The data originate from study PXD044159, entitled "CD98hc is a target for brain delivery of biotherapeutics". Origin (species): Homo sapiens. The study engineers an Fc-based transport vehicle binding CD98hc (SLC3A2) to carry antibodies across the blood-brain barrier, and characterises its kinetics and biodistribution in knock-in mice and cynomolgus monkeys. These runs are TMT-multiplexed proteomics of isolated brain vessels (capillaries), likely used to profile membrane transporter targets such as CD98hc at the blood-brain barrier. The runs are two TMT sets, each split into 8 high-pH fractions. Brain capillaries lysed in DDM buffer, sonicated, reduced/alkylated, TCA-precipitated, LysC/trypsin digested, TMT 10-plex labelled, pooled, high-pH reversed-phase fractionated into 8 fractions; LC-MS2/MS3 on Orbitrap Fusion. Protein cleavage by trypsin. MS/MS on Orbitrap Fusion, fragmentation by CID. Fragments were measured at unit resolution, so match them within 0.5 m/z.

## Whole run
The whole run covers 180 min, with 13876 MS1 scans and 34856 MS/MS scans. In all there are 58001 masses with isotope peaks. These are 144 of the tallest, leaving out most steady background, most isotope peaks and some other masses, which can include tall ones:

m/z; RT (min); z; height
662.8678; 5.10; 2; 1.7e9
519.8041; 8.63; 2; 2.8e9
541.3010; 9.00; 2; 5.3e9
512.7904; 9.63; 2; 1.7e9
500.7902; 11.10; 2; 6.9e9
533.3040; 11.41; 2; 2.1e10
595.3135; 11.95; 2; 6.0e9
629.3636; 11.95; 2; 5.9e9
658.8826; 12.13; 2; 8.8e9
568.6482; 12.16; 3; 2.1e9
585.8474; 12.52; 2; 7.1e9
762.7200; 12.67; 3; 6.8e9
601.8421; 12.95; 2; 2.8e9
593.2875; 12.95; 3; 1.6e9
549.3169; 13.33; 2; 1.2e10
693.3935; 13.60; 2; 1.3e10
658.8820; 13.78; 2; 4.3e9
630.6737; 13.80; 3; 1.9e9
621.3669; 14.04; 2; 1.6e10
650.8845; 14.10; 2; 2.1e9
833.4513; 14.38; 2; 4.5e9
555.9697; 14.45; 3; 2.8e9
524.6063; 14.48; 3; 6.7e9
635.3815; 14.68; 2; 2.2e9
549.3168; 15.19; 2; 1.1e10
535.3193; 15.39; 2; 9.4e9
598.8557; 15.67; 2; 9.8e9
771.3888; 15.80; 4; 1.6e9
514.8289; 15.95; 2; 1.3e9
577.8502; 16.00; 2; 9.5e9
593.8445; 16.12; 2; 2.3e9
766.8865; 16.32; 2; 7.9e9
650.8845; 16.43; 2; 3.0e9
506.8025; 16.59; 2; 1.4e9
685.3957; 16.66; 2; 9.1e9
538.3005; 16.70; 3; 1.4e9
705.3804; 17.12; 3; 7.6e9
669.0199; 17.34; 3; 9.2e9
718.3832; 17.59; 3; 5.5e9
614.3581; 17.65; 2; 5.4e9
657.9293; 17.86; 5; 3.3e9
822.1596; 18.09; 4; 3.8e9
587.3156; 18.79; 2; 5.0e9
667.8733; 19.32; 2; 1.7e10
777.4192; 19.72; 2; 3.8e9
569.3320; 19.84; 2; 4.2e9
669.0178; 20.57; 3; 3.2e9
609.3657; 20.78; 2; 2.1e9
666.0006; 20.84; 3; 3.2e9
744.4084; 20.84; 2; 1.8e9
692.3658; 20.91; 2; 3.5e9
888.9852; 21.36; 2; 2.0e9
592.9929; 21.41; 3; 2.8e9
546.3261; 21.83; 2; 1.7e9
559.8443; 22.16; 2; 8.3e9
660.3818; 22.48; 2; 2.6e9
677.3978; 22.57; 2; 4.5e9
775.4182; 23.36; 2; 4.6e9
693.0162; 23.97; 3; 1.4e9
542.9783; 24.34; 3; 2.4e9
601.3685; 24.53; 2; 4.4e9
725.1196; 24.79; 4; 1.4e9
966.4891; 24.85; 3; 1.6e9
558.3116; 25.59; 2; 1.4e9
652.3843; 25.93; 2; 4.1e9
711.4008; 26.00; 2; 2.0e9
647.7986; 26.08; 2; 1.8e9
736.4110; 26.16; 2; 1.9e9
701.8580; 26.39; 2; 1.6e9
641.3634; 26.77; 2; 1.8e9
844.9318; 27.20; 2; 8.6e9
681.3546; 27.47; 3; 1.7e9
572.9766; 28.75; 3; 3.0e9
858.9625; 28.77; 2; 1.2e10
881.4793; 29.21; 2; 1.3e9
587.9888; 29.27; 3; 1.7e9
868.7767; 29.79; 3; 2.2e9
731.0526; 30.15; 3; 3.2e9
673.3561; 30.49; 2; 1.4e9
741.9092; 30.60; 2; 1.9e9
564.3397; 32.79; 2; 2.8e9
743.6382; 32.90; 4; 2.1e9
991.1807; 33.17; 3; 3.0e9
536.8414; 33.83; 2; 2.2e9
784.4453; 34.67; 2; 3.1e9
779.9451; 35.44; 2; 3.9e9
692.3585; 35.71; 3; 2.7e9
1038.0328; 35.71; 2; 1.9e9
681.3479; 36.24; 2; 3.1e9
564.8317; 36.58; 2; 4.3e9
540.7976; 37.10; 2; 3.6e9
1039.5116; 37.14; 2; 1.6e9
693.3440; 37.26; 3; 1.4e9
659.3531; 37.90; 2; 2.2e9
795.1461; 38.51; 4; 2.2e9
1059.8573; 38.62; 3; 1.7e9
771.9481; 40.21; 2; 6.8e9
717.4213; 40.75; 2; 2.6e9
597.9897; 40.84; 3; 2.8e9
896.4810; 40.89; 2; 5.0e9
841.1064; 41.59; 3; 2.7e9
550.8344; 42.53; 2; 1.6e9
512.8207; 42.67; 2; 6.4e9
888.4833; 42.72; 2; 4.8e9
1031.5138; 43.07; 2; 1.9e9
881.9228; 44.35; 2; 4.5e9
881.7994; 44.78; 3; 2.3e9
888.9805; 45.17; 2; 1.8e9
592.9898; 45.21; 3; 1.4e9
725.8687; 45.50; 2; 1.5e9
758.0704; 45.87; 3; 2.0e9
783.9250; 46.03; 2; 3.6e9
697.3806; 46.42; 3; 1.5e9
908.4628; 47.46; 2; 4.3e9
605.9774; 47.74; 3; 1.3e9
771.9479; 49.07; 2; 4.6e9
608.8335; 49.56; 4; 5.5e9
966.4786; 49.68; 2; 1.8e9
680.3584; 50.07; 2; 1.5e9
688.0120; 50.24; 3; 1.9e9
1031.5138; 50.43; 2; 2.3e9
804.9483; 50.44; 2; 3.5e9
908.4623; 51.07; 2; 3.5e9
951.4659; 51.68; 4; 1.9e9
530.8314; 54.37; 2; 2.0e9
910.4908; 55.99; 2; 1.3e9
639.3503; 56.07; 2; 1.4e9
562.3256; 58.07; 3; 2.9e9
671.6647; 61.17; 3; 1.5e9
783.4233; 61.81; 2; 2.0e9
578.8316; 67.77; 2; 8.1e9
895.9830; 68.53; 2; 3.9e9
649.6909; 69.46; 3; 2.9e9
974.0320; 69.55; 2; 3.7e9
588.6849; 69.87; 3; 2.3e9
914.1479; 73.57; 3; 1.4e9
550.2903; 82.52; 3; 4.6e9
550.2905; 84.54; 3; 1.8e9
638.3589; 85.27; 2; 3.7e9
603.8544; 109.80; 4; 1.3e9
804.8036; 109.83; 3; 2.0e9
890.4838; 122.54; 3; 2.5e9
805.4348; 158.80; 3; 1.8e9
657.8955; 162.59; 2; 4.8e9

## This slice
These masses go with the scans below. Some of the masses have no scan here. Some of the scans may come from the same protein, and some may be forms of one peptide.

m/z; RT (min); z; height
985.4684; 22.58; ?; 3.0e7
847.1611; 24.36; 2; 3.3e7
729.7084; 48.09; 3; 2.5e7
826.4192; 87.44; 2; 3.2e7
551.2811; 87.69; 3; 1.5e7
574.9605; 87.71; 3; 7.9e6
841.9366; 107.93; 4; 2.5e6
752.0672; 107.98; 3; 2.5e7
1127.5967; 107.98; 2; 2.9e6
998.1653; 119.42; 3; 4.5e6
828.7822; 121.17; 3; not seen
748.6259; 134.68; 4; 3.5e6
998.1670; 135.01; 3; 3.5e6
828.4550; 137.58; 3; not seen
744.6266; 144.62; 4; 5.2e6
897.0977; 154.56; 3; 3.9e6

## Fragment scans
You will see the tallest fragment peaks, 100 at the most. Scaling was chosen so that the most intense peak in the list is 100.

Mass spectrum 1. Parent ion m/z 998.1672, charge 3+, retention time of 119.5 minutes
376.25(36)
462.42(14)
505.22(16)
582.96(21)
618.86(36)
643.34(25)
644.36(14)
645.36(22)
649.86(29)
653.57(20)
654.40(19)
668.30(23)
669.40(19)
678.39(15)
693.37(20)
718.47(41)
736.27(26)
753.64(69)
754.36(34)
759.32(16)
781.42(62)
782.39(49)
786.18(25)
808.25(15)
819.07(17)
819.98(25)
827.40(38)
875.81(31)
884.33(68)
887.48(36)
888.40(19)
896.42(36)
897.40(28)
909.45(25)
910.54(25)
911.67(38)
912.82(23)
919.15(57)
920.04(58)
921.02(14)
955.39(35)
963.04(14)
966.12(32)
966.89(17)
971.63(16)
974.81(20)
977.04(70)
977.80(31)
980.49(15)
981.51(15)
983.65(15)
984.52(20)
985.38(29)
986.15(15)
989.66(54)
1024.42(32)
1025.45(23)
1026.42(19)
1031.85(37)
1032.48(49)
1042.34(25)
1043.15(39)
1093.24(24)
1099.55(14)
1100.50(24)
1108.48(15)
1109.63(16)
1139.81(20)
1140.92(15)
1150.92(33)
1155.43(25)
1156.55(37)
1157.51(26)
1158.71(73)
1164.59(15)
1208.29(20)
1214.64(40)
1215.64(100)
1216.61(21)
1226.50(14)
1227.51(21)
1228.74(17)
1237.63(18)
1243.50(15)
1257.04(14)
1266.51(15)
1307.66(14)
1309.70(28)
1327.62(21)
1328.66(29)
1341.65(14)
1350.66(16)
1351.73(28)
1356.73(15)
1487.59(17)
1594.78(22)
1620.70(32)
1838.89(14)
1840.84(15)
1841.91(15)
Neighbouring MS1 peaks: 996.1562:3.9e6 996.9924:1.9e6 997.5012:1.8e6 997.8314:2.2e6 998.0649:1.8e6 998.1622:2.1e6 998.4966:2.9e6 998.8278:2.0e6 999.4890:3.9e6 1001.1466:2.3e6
Potential peptides:
- (tmt)-DQLEAHIQ(deam)AAQAM(ox)LAMDTDETSK(tmt) (prob. 0.55)
- (tmt)-DQLEAHIQAAQAM(ox)LAMDTDETSK(tmt) as its M+1 isotope (prob. 0.15)
- (tmt)-DQ(deam)LEAHIQAAQAM(ox)LAMDTDETSK(tmt) (prob. 0.05)
- none of these (prob. 0.25)
From: Laminin subunit alpha-5 (LAMA5, O15230), if the peptide is right
Explained peaks (top candidate): 376.25 is y1 | 462.42 is b6^2 | 618.86 is b9^2 | 693.37 is y4 | 718.47 is b11^2 | 754.36 is b12^2 | 808.25 is y5 | 827.40 is b13^2 | 884.33 is b14^2 | 909.45 is y6 | 910.54 is b15-H2O^2 | 985.38 is b16^2 | 1024.42 is y7 | 1025.45 is y7+i | 1093.24 is b18^2 | 1139.81 is y19^2 | 1150.92 is b19^2 | 1155.43 is y8 | 1226.50 is y9 | 1307.66 is b10

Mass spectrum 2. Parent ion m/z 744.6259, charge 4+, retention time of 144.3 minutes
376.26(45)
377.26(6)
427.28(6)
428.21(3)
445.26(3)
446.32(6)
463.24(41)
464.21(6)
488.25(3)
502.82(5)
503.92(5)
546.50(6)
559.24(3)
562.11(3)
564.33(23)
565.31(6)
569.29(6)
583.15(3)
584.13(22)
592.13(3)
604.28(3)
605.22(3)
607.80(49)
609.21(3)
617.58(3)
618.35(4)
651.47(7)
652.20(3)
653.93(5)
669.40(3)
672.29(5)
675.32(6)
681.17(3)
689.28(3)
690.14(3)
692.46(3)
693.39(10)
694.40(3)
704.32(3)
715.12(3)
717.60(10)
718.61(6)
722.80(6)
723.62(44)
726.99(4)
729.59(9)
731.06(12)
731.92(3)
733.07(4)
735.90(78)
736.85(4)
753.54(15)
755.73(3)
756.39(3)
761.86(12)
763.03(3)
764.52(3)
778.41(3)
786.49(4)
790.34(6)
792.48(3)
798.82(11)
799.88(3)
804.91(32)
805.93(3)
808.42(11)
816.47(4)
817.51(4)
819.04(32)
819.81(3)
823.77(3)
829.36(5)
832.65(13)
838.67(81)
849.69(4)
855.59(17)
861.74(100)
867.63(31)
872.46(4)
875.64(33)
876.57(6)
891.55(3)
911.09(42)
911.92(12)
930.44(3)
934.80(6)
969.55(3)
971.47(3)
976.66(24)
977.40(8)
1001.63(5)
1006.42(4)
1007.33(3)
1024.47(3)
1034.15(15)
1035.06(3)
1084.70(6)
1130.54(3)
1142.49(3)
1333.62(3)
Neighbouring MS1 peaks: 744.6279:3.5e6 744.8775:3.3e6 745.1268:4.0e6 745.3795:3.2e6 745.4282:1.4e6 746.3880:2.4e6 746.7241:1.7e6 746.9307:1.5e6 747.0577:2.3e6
Potential peptides:
- (tmt)-DQLEAHIQAAQAMLAMDTDETSK(tmt) (prob. 0.99)
From: Laminin subunit alpha-5 (LAMA5, O15230)
Explained peaks: 376.26 is y1 | 377.26 is y1+i | 463.24 is y2 | 464.21 is y2+i | 564.33 is y3 | 565.31 is y3+i | 693.39 is y4 | 694.40 is y4+i | 731.06 is y18^3 | 735.90 is y11^2 | 753.54 is b12^2 | 786.49 is b5 | 808.42 is y5 | 819.04 is b13^2 | 875.64 is b14^2 | 911.09 is b15^2 | 976.66 is b16^2 | 1024.47 is y7 | 1034.15 is b17^2

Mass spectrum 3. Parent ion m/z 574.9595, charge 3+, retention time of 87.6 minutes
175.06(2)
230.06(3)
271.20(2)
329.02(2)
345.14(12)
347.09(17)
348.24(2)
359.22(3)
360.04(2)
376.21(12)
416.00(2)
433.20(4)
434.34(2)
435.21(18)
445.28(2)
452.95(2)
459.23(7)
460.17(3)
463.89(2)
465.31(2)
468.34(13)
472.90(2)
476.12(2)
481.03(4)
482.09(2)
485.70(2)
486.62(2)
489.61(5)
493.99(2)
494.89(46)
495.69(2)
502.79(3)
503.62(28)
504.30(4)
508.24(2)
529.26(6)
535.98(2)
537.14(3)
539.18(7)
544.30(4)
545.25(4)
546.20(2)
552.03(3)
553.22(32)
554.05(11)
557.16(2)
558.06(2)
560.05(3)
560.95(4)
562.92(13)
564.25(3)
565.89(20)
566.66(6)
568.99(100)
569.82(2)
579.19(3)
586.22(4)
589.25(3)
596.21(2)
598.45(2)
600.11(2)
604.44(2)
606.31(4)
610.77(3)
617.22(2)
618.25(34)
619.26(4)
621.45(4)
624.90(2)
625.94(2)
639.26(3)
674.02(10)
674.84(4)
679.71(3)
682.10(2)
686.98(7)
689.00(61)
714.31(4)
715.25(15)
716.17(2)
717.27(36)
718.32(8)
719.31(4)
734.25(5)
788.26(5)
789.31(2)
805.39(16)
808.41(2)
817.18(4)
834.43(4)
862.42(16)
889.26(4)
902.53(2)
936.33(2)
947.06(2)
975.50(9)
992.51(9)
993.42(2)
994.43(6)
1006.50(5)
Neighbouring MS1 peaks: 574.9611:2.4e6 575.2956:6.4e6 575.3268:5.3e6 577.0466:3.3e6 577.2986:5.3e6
Potential peptides:
- (tmt)-TFQLDTAVDRPC(cam)A (prob. 0.99)
From: Laminin subunit alpha-5 (LAMA5, O15230)
Explained peaks: 347.09 is y3 | 359.22 is y6^2 | 445.28 is y8^2 | 468.34 is b6^2 | 494.89 is b7-H2O^2 | 502.79 is y9^2 | 503.62 is b7^2 | 553.22 is b8^2 | 568.99 is precursor-H2O^3 | 606.31 is b3 | 618.25 is y5 | 619.26 is y5+i | 689.00 is b10^2 | 717.27 is y6 | 718.32 is y6+i | 788.26 is y7 | 789.31 is y7+i | 834.43 is b5 | 889.26 is y8 | 1006.50 is b7

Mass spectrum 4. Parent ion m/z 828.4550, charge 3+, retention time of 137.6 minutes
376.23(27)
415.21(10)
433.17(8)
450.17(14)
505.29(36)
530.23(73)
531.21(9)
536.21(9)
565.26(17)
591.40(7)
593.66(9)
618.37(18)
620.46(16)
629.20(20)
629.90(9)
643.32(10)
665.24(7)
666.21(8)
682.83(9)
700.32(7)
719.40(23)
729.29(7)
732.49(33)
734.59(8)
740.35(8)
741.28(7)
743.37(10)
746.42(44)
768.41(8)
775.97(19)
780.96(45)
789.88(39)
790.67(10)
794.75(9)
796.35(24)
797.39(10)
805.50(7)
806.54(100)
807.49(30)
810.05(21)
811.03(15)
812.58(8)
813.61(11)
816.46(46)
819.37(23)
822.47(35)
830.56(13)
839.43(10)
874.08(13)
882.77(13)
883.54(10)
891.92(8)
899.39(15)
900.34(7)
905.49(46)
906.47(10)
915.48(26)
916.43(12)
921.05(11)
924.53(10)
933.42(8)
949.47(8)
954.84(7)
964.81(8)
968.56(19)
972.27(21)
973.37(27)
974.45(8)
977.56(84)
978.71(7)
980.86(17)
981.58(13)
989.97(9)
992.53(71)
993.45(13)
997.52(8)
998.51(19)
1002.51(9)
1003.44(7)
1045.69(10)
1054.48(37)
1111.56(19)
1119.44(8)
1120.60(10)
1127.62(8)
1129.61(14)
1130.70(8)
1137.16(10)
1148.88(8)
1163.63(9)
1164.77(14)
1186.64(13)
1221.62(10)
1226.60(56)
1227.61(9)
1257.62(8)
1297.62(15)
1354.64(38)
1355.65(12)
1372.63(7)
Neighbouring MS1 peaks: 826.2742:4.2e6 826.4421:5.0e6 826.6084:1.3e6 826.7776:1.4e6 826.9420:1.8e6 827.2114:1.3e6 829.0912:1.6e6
Potential peptides:
- (tmt)-GQDLGQAVLDAGHSVSTLEK(tmt) (prob. 0.99)
From: Laminin subunit alpha-5 (LAMA5, O15230)
Explained peaks: 376.23 is y1 | 415.21 is b2 | 505.29 is y2 | 530.23 is b3 | 531.21 is b3+i | 565.26 is y8^2 | 618.37 is y3 | 643.32 is b4 | 700.32 is b5 | 719.40 is y4 | 734.59 is y12-H2O^2 | 743.37 is y12^2 | 746.42 is b13^2 | 780.96 is b14-H2O^2 | 789.88 is b14^2 | 806.54 is y5 | 807.49 is y5+i | 822.47 is precursor-H2O^3 | 830.56 is b15-H2O^2 | 839.43 is b15^2 | 874.08 is b16-H2O^2 | 899.39 is b7 | 900.34 is b7+i | 905.49 is y6 | 906.47 is y6+i | 921.05 is y16^2 | 933.42 is b17^2 | 977.56 is y17^2 | 989.97 is b18^2 | 992.53 is y7 | 993.45 is y7+i | 998.51 is b8 | 1045.69 is b19-H2O^2 | 1054.48 is b19^2 | 1111.56 is b9 | 1129.61 is y8 | 1130.70 is y8+i | 1186.64 is y9 | 1226.60 is b10 | 1227.61 is b10+i | 1257.62 is y10 | 1297.62 is b11 | 1354.64 is b12 | 1355.65 is b12+i | 1372.63 is y11

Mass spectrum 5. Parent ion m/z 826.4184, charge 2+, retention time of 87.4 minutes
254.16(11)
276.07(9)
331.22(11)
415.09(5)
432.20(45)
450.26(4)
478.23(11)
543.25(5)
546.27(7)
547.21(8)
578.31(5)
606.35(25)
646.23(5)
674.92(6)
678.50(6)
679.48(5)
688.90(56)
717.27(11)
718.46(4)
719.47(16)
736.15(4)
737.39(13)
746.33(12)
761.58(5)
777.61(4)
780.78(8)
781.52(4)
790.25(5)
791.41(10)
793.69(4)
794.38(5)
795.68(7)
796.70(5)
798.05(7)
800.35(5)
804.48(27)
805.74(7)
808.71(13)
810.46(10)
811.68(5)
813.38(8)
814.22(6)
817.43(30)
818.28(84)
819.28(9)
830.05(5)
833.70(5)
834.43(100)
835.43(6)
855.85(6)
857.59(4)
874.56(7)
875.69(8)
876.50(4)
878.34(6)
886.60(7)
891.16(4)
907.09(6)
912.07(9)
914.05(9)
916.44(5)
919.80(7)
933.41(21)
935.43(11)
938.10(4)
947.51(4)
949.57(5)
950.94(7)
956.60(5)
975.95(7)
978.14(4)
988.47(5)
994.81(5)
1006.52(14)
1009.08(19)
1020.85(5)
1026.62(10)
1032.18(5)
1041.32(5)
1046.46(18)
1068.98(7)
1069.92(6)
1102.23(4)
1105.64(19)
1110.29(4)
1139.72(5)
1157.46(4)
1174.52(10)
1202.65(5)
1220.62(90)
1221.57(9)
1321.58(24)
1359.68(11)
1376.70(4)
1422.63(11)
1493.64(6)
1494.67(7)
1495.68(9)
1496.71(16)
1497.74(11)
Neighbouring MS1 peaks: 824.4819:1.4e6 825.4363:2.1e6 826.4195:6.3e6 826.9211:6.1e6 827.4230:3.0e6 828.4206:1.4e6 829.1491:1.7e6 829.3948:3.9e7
Relative to scan 3, this peptide measures about 71.03 Da lighter. Shared peaks include that scan's b3, b5, b7 and b10^2. Moved by the same mass: scan 3's y3 to 276.07 (y2 here), y5 to 547.21 (y4 here), y6 to 646.23 (y5 here), y7 to 717.27 (y6 here), y8 to 818.28 (y7 here).
Potential peptides:
- (tmt)-TFQLDTAVDRPC(cam) (prob. 0.99)
From: Laminin subunit alpha-5 (LAMA5, O15230)
Explained peaks: 276.07 is y2 | 331.22 is b1 | 415.09 is y3-NH3 | 432.20 is y3 | 450.26 is a2 | 478.23 is b2 | 547.21 is y4 | 578.31 is a3 | 606.35 is b3 | 646.23 is y5 | 688.90 is b10^2 | 717.27 is y6 | 718.46 is y6+i | 719.47 is b4 | 737.39 is b11^2 | 800.35 is y7-H2O | 817.43 is precursor-H2O^2 | 818.28 is y7 | 819.28 is y7+i | 834.43 is b5 | 835.43 is b5+i | 916.44 is y8-NH3 | 933.41 is y8 | 935.43 is b6 | 988.47 is b7-H2O | 1006.52 is b7 | 1046.46 is y9 | 1105.64 is b8 | 1157.46 is y10-NH3 | 1174.52 is y10 | 1202.65 is b9-H2O | 1220.62 is b9 | 1221.57 is b9+i | 1321.58 is y11 | 1359.68 is b10-NH3 | 1376.70 is b10

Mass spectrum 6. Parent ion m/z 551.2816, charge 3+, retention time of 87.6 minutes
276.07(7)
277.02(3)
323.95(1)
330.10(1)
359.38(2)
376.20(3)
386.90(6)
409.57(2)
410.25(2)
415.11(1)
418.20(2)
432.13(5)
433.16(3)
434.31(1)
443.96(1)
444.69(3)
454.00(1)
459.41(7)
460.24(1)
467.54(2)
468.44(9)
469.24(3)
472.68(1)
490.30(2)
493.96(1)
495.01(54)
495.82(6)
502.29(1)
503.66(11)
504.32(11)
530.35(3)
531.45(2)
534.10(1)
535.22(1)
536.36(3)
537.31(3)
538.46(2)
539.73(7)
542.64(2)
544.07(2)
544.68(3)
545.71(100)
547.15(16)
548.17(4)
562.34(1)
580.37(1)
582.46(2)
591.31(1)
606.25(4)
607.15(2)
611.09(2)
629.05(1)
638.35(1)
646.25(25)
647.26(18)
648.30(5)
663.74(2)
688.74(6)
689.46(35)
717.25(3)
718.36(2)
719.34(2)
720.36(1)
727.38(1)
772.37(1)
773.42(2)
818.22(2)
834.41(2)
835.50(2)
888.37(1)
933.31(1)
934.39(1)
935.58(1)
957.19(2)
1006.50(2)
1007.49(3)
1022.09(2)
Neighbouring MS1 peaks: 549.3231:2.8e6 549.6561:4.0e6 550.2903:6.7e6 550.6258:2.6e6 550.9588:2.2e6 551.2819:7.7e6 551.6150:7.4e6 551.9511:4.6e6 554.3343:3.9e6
The same neutral mass as scan 5, at another charge and at about the same time. Shared peaks include scan 5's b3, b7, b10^2, y2, y3, y4, y5 and y6.
Potential peptides:
- (tmt)-TFQLDTAVDRPC(cam) (prob. 0.99)
From: Laminin subunit alpha-5 (LAMA5, O15230)
Explained peaks: 276.07 is y2 | 432.13 is y3 | 468.44 is b6^2 | 495.01 is b7-H2O^2 | 503.66 is b7^2 | 547.15 is y4 | 548.17 is y4+i | 606.25 is b3 | 607.15 is b3+i | 646.25 is y5 | 688.74 is b10^2 | 717.25 is y6 | 1006.50 is b7

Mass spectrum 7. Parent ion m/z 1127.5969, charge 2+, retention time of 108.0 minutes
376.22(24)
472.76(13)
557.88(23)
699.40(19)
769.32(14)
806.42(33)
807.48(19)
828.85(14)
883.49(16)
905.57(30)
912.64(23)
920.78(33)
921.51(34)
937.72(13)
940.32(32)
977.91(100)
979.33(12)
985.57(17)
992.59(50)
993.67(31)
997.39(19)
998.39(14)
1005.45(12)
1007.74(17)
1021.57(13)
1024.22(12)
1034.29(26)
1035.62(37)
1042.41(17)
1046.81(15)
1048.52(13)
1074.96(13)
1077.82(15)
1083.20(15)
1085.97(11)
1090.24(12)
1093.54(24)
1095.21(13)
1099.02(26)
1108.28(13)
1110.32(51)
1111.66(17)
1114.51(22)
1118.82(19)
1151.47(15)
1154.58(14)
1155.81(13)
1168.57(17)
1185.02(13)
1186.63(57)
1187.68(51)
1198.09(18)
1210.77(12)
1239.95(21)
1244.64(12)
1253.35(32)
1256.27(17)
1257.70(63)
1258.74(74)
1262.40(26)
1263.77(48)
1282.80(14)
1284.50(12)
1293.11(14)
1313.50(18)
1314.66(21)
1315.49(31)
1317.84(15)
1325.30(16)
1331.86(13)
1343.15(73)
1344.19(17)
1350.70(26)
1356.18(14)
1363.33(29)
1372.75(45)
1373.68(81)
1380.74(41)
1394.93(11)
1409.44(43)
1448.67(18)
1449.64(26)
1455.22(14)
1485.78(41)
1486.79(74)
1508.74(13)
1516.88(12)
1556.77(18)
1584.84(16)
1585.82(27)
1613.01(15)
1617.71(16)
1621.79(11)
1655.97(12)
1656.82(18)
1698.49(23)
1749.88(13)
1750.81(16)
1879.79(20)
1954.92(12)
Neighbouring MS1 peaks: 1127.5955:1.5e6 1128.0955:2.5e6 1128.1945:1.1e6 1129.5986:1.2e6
Relative to scan 4, this peptide measures about 229.16 Da lighter. Shared peaks include that scan's y1, y5, y6, y7, y9, y10, y11 and y17^2. Moved by the same mass: scan 4's b8 to 769.32, b10 to 997.39.
Potential peptides:
- GQDLGQAVLDAGHSVSTLEK(tmt) (prob. 0.99)
From: Laminin subunit alpha-5 (LAMA5, O15230)
Explained peaks: 376.22 is y1 | 769.32 is b8 | 806.42 is y5 | 807.48 is y5+i | 905.57 is y6 | 977.91 is y17^2 | 992.59 is y7 | 993.67 is y7+i | 997.39 is b10 | 998.39 is b10+i | 1111.66 is y8-H2O | 1118.82 is precursor-H2O^2 | 1186.63 is y9 | 1187.68 is y9+i | 1244.64 is b13-H2O | 1257.70 is y10 | 1372.75 is y11 | 1448.67 is b15 | 1485.78 is y12 | 1584.84 is y13 | 1655.97 is y14 | 1749.88 is b18 | 1750.81 is b18+i

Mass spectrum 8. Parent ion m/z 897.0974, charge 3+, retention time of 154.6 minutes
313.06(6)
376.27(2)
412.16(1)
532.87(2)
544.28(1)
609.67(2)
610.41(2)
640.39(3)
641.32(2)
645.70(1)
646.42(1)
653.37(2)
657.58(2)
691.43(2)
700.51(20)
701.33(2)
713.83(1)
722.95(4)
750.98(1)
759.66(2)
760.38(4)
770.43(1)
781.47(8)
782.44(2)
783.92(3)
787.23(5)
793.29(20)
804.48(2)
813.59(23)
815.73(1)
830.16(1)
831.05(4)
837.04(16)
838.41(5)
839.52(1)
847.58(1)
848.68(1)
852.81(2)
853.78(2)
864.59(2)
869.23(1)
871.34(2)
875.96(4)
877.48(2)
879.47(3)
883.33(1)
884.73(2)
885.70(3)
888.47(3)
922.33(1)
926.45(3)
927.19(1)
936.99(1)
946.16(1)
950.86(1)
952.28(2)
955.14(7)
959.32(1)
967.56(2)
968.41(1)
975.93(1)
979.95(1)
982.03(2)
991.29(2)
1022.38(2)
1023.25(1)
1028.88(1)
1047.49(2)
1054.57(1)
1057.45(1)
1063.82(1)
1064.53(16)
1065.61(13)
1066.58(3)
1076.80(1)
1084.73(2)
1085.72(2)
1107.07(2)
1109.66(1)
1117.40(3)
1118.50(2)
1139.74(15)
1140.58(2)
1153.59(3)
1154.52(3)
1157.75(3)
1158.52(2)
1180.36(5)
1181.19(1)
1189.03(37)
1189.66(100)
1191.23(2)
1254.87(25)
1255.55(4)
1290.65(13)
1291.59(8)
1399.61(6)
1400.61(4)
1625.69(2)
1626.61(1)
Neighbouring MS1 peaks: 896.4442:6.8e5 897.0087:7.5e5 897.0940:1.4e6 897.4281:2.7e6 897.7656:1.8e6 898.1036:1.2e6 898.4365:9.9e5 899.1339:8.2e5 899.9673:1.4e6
Potential peptides:
- (tmt)-FYLQGPEPEPGQGTEDRFVMY (prob. 0.99)
From: Laminin subunit alpha-5 (LAMA5, O15230)
Explained peaks: 313.06 is y2 | 653.37 is b3 | 700.51 is y12^2 | 722.95 is b11^2 | 781.47 is b4 | 782.44 is b4+i | 813.59 is y14^2 | 838.41 is b5 | 839.52 is b5+i | 926.45 is y16^2 | 955.14 is y17^2 | 1064.53 is b7 | 1065.61 is b7+i | 1117.40 is y9 | 1118.50 is y9+i | 1139.74 is b18^2 | 1189.03 is b19^2 | 1254.87 is b20^2 | 1290.65 is b9 | 1291.59 is b9+i | 1399.61 is y12 | 1400.61 is y12+i

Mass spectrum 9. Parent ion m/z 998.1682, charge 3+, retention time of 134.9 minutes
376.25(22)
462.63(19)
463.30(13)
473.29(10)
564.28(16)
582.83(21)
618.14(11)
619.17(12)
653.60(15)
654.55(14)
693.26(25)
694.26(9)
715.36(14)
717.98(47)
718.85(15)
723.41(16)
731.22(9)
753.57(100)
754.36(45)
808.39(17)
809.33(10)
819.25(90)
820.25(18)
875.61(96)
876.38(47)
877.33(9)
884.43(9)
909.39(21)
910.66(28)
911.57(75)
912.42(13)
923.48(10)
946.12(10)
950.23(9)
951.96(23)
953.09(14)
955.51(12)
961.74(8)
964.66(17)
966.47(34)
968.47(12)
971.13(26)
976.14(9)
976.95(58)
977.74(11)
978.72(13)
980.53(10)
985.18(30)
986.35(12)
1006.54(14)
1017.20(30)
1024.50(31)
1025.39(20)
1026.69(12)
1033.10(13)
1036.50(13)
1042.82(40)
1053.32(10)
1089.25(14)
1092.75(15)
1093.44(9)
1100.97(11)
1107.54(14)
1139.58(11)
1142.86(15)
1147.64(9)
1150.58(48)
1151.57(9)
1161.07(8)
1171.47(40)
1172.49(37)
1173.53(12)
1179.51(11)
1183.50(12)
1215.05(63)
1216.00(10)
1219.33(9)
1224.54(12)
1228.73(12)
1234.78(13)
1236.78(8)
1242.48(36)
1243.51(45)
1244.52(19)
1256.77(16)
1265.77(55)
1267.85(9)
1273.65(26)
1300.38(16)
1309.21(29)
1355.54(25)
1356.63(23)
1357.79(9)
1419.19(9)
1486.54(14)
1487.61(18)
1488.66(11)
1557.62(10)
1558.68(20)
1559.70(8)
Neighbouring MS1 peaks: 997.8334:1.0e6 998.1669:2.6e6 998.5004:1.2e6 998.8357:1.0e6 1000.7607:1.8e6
Potential peptides:
- (tmt)-DQLEAHIQAAQ(deam)AMLAM(ox)DTDETSK(tmt) (prob. 0.45)
- (tmt)-DQLEAHIQ(deam)AAQAMLAM(ox)DTDETSK(tmt) (prob. 0.15)
- none of these (prob. 0.40)
Too few site-determining ions to place the modification firmly.
From: Laminin subunit alpha-5 (LAMA5, O15230), if the peptide is right
Explained peaks (top candidate): 376.25 is y1 | 463.30 is y2 | 473.29 is b2 | 564.28 is y3 | 582.83 is b8^2 | 693.26 is y4 | 694.26 is y4+i | 715.36 is b4 | 753.57 is b12^2 | 808.39 is y5 | 809.33 is y5+i | 819.25 is b13^2 | 875.61 is b14^2 | 909.39 is y6 | 911.57 is b15^2 | 923.48 is b6 | 985.18 is b16^2 | 1024.50 is y7 | 1025.39 is y7+i | 1036.50 is b7 | 1042.82 is b17^2 | 1139.58 is y19^2 | 1150.58 is b19^2 | 1171.47 is y8 | 1172.49 is y8+i | 1215.05 is b20^2 | 1224.54 is y9-H2O | 1242.48 is y9 | 1265.77 is b21^2 | 1309.21 is b22^2 | 1355.54 is y10 | 1356.63 is y10+i | 1486.54 is y11 | 1557.62 is y12

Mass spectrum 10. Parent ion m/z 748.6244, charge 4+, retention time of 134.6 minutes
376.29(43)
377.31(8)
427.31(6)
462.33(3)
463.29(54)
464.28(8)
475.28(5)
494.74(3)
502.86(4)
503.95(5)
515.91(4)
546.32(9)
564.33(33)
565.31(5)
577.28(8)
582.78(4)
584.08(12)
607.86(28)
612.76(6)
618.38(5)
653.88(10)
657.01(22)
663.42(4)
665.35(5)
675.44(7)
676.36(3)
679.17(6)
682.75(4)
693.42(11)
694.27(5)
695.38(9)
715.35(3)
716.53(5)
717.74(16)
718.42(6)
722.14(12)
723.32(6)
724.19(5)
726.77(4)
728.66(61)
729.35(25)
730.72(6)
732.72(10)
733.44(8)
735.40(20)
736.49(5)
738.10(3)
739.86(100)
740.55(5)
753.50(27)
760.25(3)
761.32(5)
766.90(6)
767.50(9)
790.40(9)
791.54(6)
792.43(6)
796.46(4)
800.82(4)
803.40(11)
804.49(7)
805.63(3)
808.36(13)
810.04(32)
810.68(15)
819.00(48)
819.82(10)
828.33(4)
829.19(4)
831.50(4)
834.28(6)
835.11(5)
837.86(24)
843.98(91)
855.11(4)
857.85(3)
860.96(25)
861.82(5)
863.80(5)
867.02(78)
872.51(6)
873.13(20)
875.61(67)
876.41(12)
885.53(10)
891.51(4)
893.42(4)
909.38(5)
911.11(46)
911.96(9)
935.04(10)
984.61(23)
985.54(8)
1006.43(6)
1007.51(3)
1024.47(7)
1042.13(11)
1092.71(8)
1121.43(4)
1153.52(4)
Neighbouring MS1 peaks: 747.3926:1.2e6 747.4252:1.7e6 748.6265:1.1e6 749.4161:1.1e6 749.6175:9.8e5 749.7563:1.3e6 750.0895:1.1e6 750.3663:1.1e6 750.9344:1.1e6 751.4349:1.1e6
Against scan 2, the neutral mass is about 15.99 Da heavier. Recurring here: that scan's b14^2, b15^2, y1, y2, y3, y4, y5 and y7. Moved by the same mass, divided by the ion's charge: that scan's b16^2 to 984.61, b17^2 to 1042.13.
Potential peptides:
- (tmt)-DQLEAHIQAAQAMLAM(ox)DTDETSK(tmt) (prob. 0.99)
From: Laminin subunit alpha-5 (LAMA5, O15230)
Explained peaks: 376.29 is y1 | 377.31 is y1+i | 463.29 is y2 | 464.28 is y2+i | 546.32 is y3-H2O | 564.33 is y3 | 565.31 is y3+i | 653.88 is b10^2 | 693.42 is y4 | 694.27 is y4+i | 715.35 is b4 | 717.74 is b11^2 | 753.50 is b12^2 | 790.40 is y5-H2O | 791.54 is y5-H2O+i | 808.36 is y5 | 810.04 is b13-H2O^2 | 819.00 is b13^2 | 875.61 is b14^2 | 909.38 is y6 | 911.11 is b15^2 | 984.61 is b16^2 | 1024.47 is y7 | 1042.13 is b17^2 | 1092.71 is b18^2 | 1153.52 is y8-H2O

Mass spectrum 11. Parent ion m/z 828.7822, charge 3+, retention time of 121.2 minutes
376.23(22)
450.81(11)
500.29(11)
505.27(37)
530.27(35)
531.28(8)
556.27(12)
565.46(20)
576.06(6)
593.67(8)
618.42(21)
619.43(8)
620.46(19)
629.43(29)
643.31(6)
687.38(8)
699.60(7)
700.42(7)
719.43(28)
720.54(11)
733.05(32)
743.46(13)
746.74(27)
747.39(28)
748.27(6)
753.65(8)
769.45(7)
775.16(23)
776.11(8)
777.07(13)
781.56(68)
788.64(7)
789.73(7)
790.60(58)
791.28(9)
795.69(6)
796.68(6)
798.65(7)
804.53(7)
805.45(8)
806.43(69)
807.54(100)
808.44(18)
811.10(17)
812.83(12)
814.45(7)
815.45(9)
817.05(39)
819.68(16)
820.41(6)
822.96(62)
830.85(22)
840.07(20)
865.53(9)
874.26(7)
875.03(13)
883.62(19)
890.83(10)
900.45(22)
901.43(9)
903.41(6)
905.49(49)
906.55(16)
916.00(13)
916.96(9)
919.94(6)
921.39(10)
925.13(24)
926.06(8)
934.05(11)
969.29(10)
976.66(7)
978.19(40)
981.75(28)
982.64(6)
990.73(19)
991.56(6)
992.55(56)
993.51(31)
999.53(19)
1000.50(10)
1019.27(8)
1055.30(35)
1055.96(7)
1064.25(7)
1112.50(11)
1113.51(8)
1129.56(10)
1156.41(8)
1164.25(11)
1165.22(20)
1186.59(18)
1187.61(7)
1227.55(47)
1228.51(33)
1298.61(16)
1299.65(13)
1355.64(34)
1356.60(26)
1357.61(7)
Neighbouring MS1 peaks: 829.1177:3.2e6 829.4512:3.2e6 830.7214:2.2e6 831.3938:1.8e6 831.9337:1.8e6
Relative to scan 4, the neutral mass is about 0.98 Da heavier. Recurring here: scan 4's y5, y6, y7, y8, y8^2, y9, y12^2 and y16^2.
Potential peptides:
- (tmt)-GQDLGQ(deam)AVLDAGHSVSTLEK(tmt) (prob. 0.95)
From: Laminin subunit alpha-5 (LAMA5, O15230)
Explained peaks: 376.23 is y1 | 505.27 is y2 | 530.27 is b3 | 531.28 is b3+i | 565.46 is y8^2 | 618.42 is y3 | 619.43 is y3+i | 629.43 is y10^2 | 643.31 is b4 | 700.42 is b5 | 719.43 is y4 | 720.54 is y4+i | 743.46 is y12^2 | 746.74 is b13^2 | 781.56 is b14-H2O^2 | 790.60 is b14^2 | 806.43 is y5 | 822.96 is precursor-H2O^3 | 830.85 is b15-H2O^2 | 840.07 is b15^2 | 883.62 is b16^2 | 900.45 is b7 | 901.43 is b7+i | 905.49 is y6 | 906.55 is y6+i | 921.39 is y16^2 | 934.05 is b17^2 | 978.19 is y17^2 | 990.73 is b18^2 | 992.55 is y7 | 993.51 is y7+i | 999.53 is b8 | 1000.50 is b8+i | 1055.30 is b19^2 | 1112.50 is b9 | 1113.51 is b9+i | 1129.56 is y8 | 1186.59 is y9 | 1187.61 is y9+i | 1227.55 is b10 | 1228.51 is b10+i | 1298.61 is b11 | 1299.65 is b11+i | 1355.64 is b12 | 1356.60 is b12+i

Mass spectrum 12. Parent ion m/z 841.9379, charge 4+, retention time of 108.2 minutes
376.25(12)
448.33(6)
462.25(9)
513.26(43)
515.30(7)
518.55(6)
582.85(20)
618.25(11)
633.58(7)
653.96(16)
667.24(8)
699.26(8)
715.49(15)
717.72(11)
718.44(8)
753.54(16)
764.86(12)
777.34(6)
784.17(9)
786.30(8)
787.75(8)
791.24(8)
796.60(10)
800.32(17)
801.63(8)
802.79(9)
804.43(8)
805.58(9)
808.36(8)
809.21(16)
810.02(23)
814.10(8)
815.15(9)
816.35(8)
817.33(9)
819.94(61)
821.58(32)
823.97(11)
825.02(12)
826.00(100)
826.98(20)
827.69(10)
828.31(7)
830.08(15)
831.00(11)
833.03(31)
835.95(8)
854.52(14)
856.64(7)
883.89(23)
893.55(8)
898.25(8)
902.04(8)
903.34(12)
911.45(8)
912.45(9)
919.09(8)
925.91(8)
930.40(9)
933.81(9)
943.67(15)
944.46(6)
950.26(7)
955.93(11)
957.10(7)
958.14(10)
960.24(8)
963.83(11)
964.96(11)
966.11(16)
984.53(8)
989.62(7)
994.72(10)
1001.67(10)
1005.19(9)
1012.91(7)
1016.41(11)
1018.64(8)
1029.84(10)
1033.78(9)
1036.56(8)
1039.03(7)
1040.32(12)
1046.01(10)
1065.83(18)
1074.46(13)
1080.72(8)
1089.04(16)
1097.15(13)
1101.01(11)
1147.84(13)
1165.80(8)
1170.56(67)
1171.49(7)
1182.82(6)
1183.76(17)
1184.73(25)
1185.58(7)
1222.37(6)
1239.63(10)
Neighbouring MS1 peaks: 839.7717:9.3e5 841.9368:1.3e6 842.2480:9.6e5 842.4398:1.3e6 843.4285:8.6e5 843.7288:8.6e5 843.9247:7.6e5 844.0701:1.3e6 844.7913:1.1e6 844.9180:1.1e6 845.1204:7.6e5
Compared with scan 10, this peptide measures about 373.25 Da heavier. Recurring here: that scan's b10^2, b12^2 and y1.
Potential peptides:
- (tmt)-DQLEAHIQAAQAM(ox)LAM(ox)DTDETSK(tmt)K(tmt) (prob. 0.99)
From: Laminin subunit alpha-5 (LAMA5, O15230)
Explained peaks: 376.25 is y1 | 462.25 is b6^2 | 582.85 is b8^2 | 653.96 is b10^2 | 715.49 is b4 or y2-H2O | 753.54 is b12^2 | 786.30 is b5 | 919.09 is b15^2 | 930.40 is y12^2 | 966.11 is y13^2 | 1018.64 is b7-H2O | 1036.56 is b7 | 1065.83 is y15^2 | 1101.01 is y16^2 or b18^2 | 1165.80 is y6

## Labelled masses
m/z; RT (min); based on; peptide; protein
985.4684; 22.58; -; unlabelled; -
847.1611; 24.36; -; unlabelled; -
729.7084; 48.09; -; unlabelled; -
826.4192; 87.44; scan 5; (tmt)-TFQLDTAVDRPC(cam); LAMA5
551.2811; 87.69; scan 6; (tmt)-TFQLDTAVDRPC(cam); LAMA5
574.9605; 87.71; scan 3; (tmt)-TFQLDTAVDRPC(cam)A; LAMA5
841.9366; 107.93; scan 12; (tmt)-DQLEAHIQAAQAM(ox)LAM(ox)DTDETSK(tmt)K(tmt); LAMA5
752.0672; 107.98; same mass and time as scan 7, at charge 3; GQDLGQAVLDAGHSVSTLEK(tmt); LAMA5
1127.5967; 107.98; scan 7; GQDLGQAVLDAGHSVSTLEK(tmt); LAMA5
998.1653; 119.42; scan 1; (tmt)-DQLEAHIQ(deam)AAQAM(ox)LAMDTDETSK(tmt) (uncertain); LAMA5, if the peptide is right
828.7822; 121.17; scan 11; (tmt)-GQDLGQ(deam)AVLDAGHSVSTLEK(tmt); LAMA5
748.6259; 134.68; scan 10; (tmt)-DQLEAHIQAAQAMLAM(ox)DTDETSK(tmt); LAMA5
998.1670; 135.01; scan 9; (tmt)-DQLEAHIQAAQ(deam)AMLAM(ox)DTDETSK(tmt) (only a guess); LAMA5, if the peptide is right
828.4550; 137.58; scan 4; (tmt)-GQDLGQAVLDAGHSVSTLEK(tmt); LAMA5
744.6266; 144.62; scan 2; (tmt)-DQLEAHIQAAQAMLAMDTDETSK(tmt); LAMA5
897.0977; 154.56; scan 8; (tmt)-FYLQGPEPEPGQGTEDRFVMY; LAMA5

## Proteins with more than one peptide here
- Scans 2, 3, 4, 5, 6, 7, 8, 10, 11 and 12: 6 peptides of Laminin subunit alpha-5 (LAMA5, O15230). These scans cover residues 2605-2628, 2669-2688, 2764-2784 and 2918-2930 of its 3695 residues. Scans 1 and 9 may belong here too.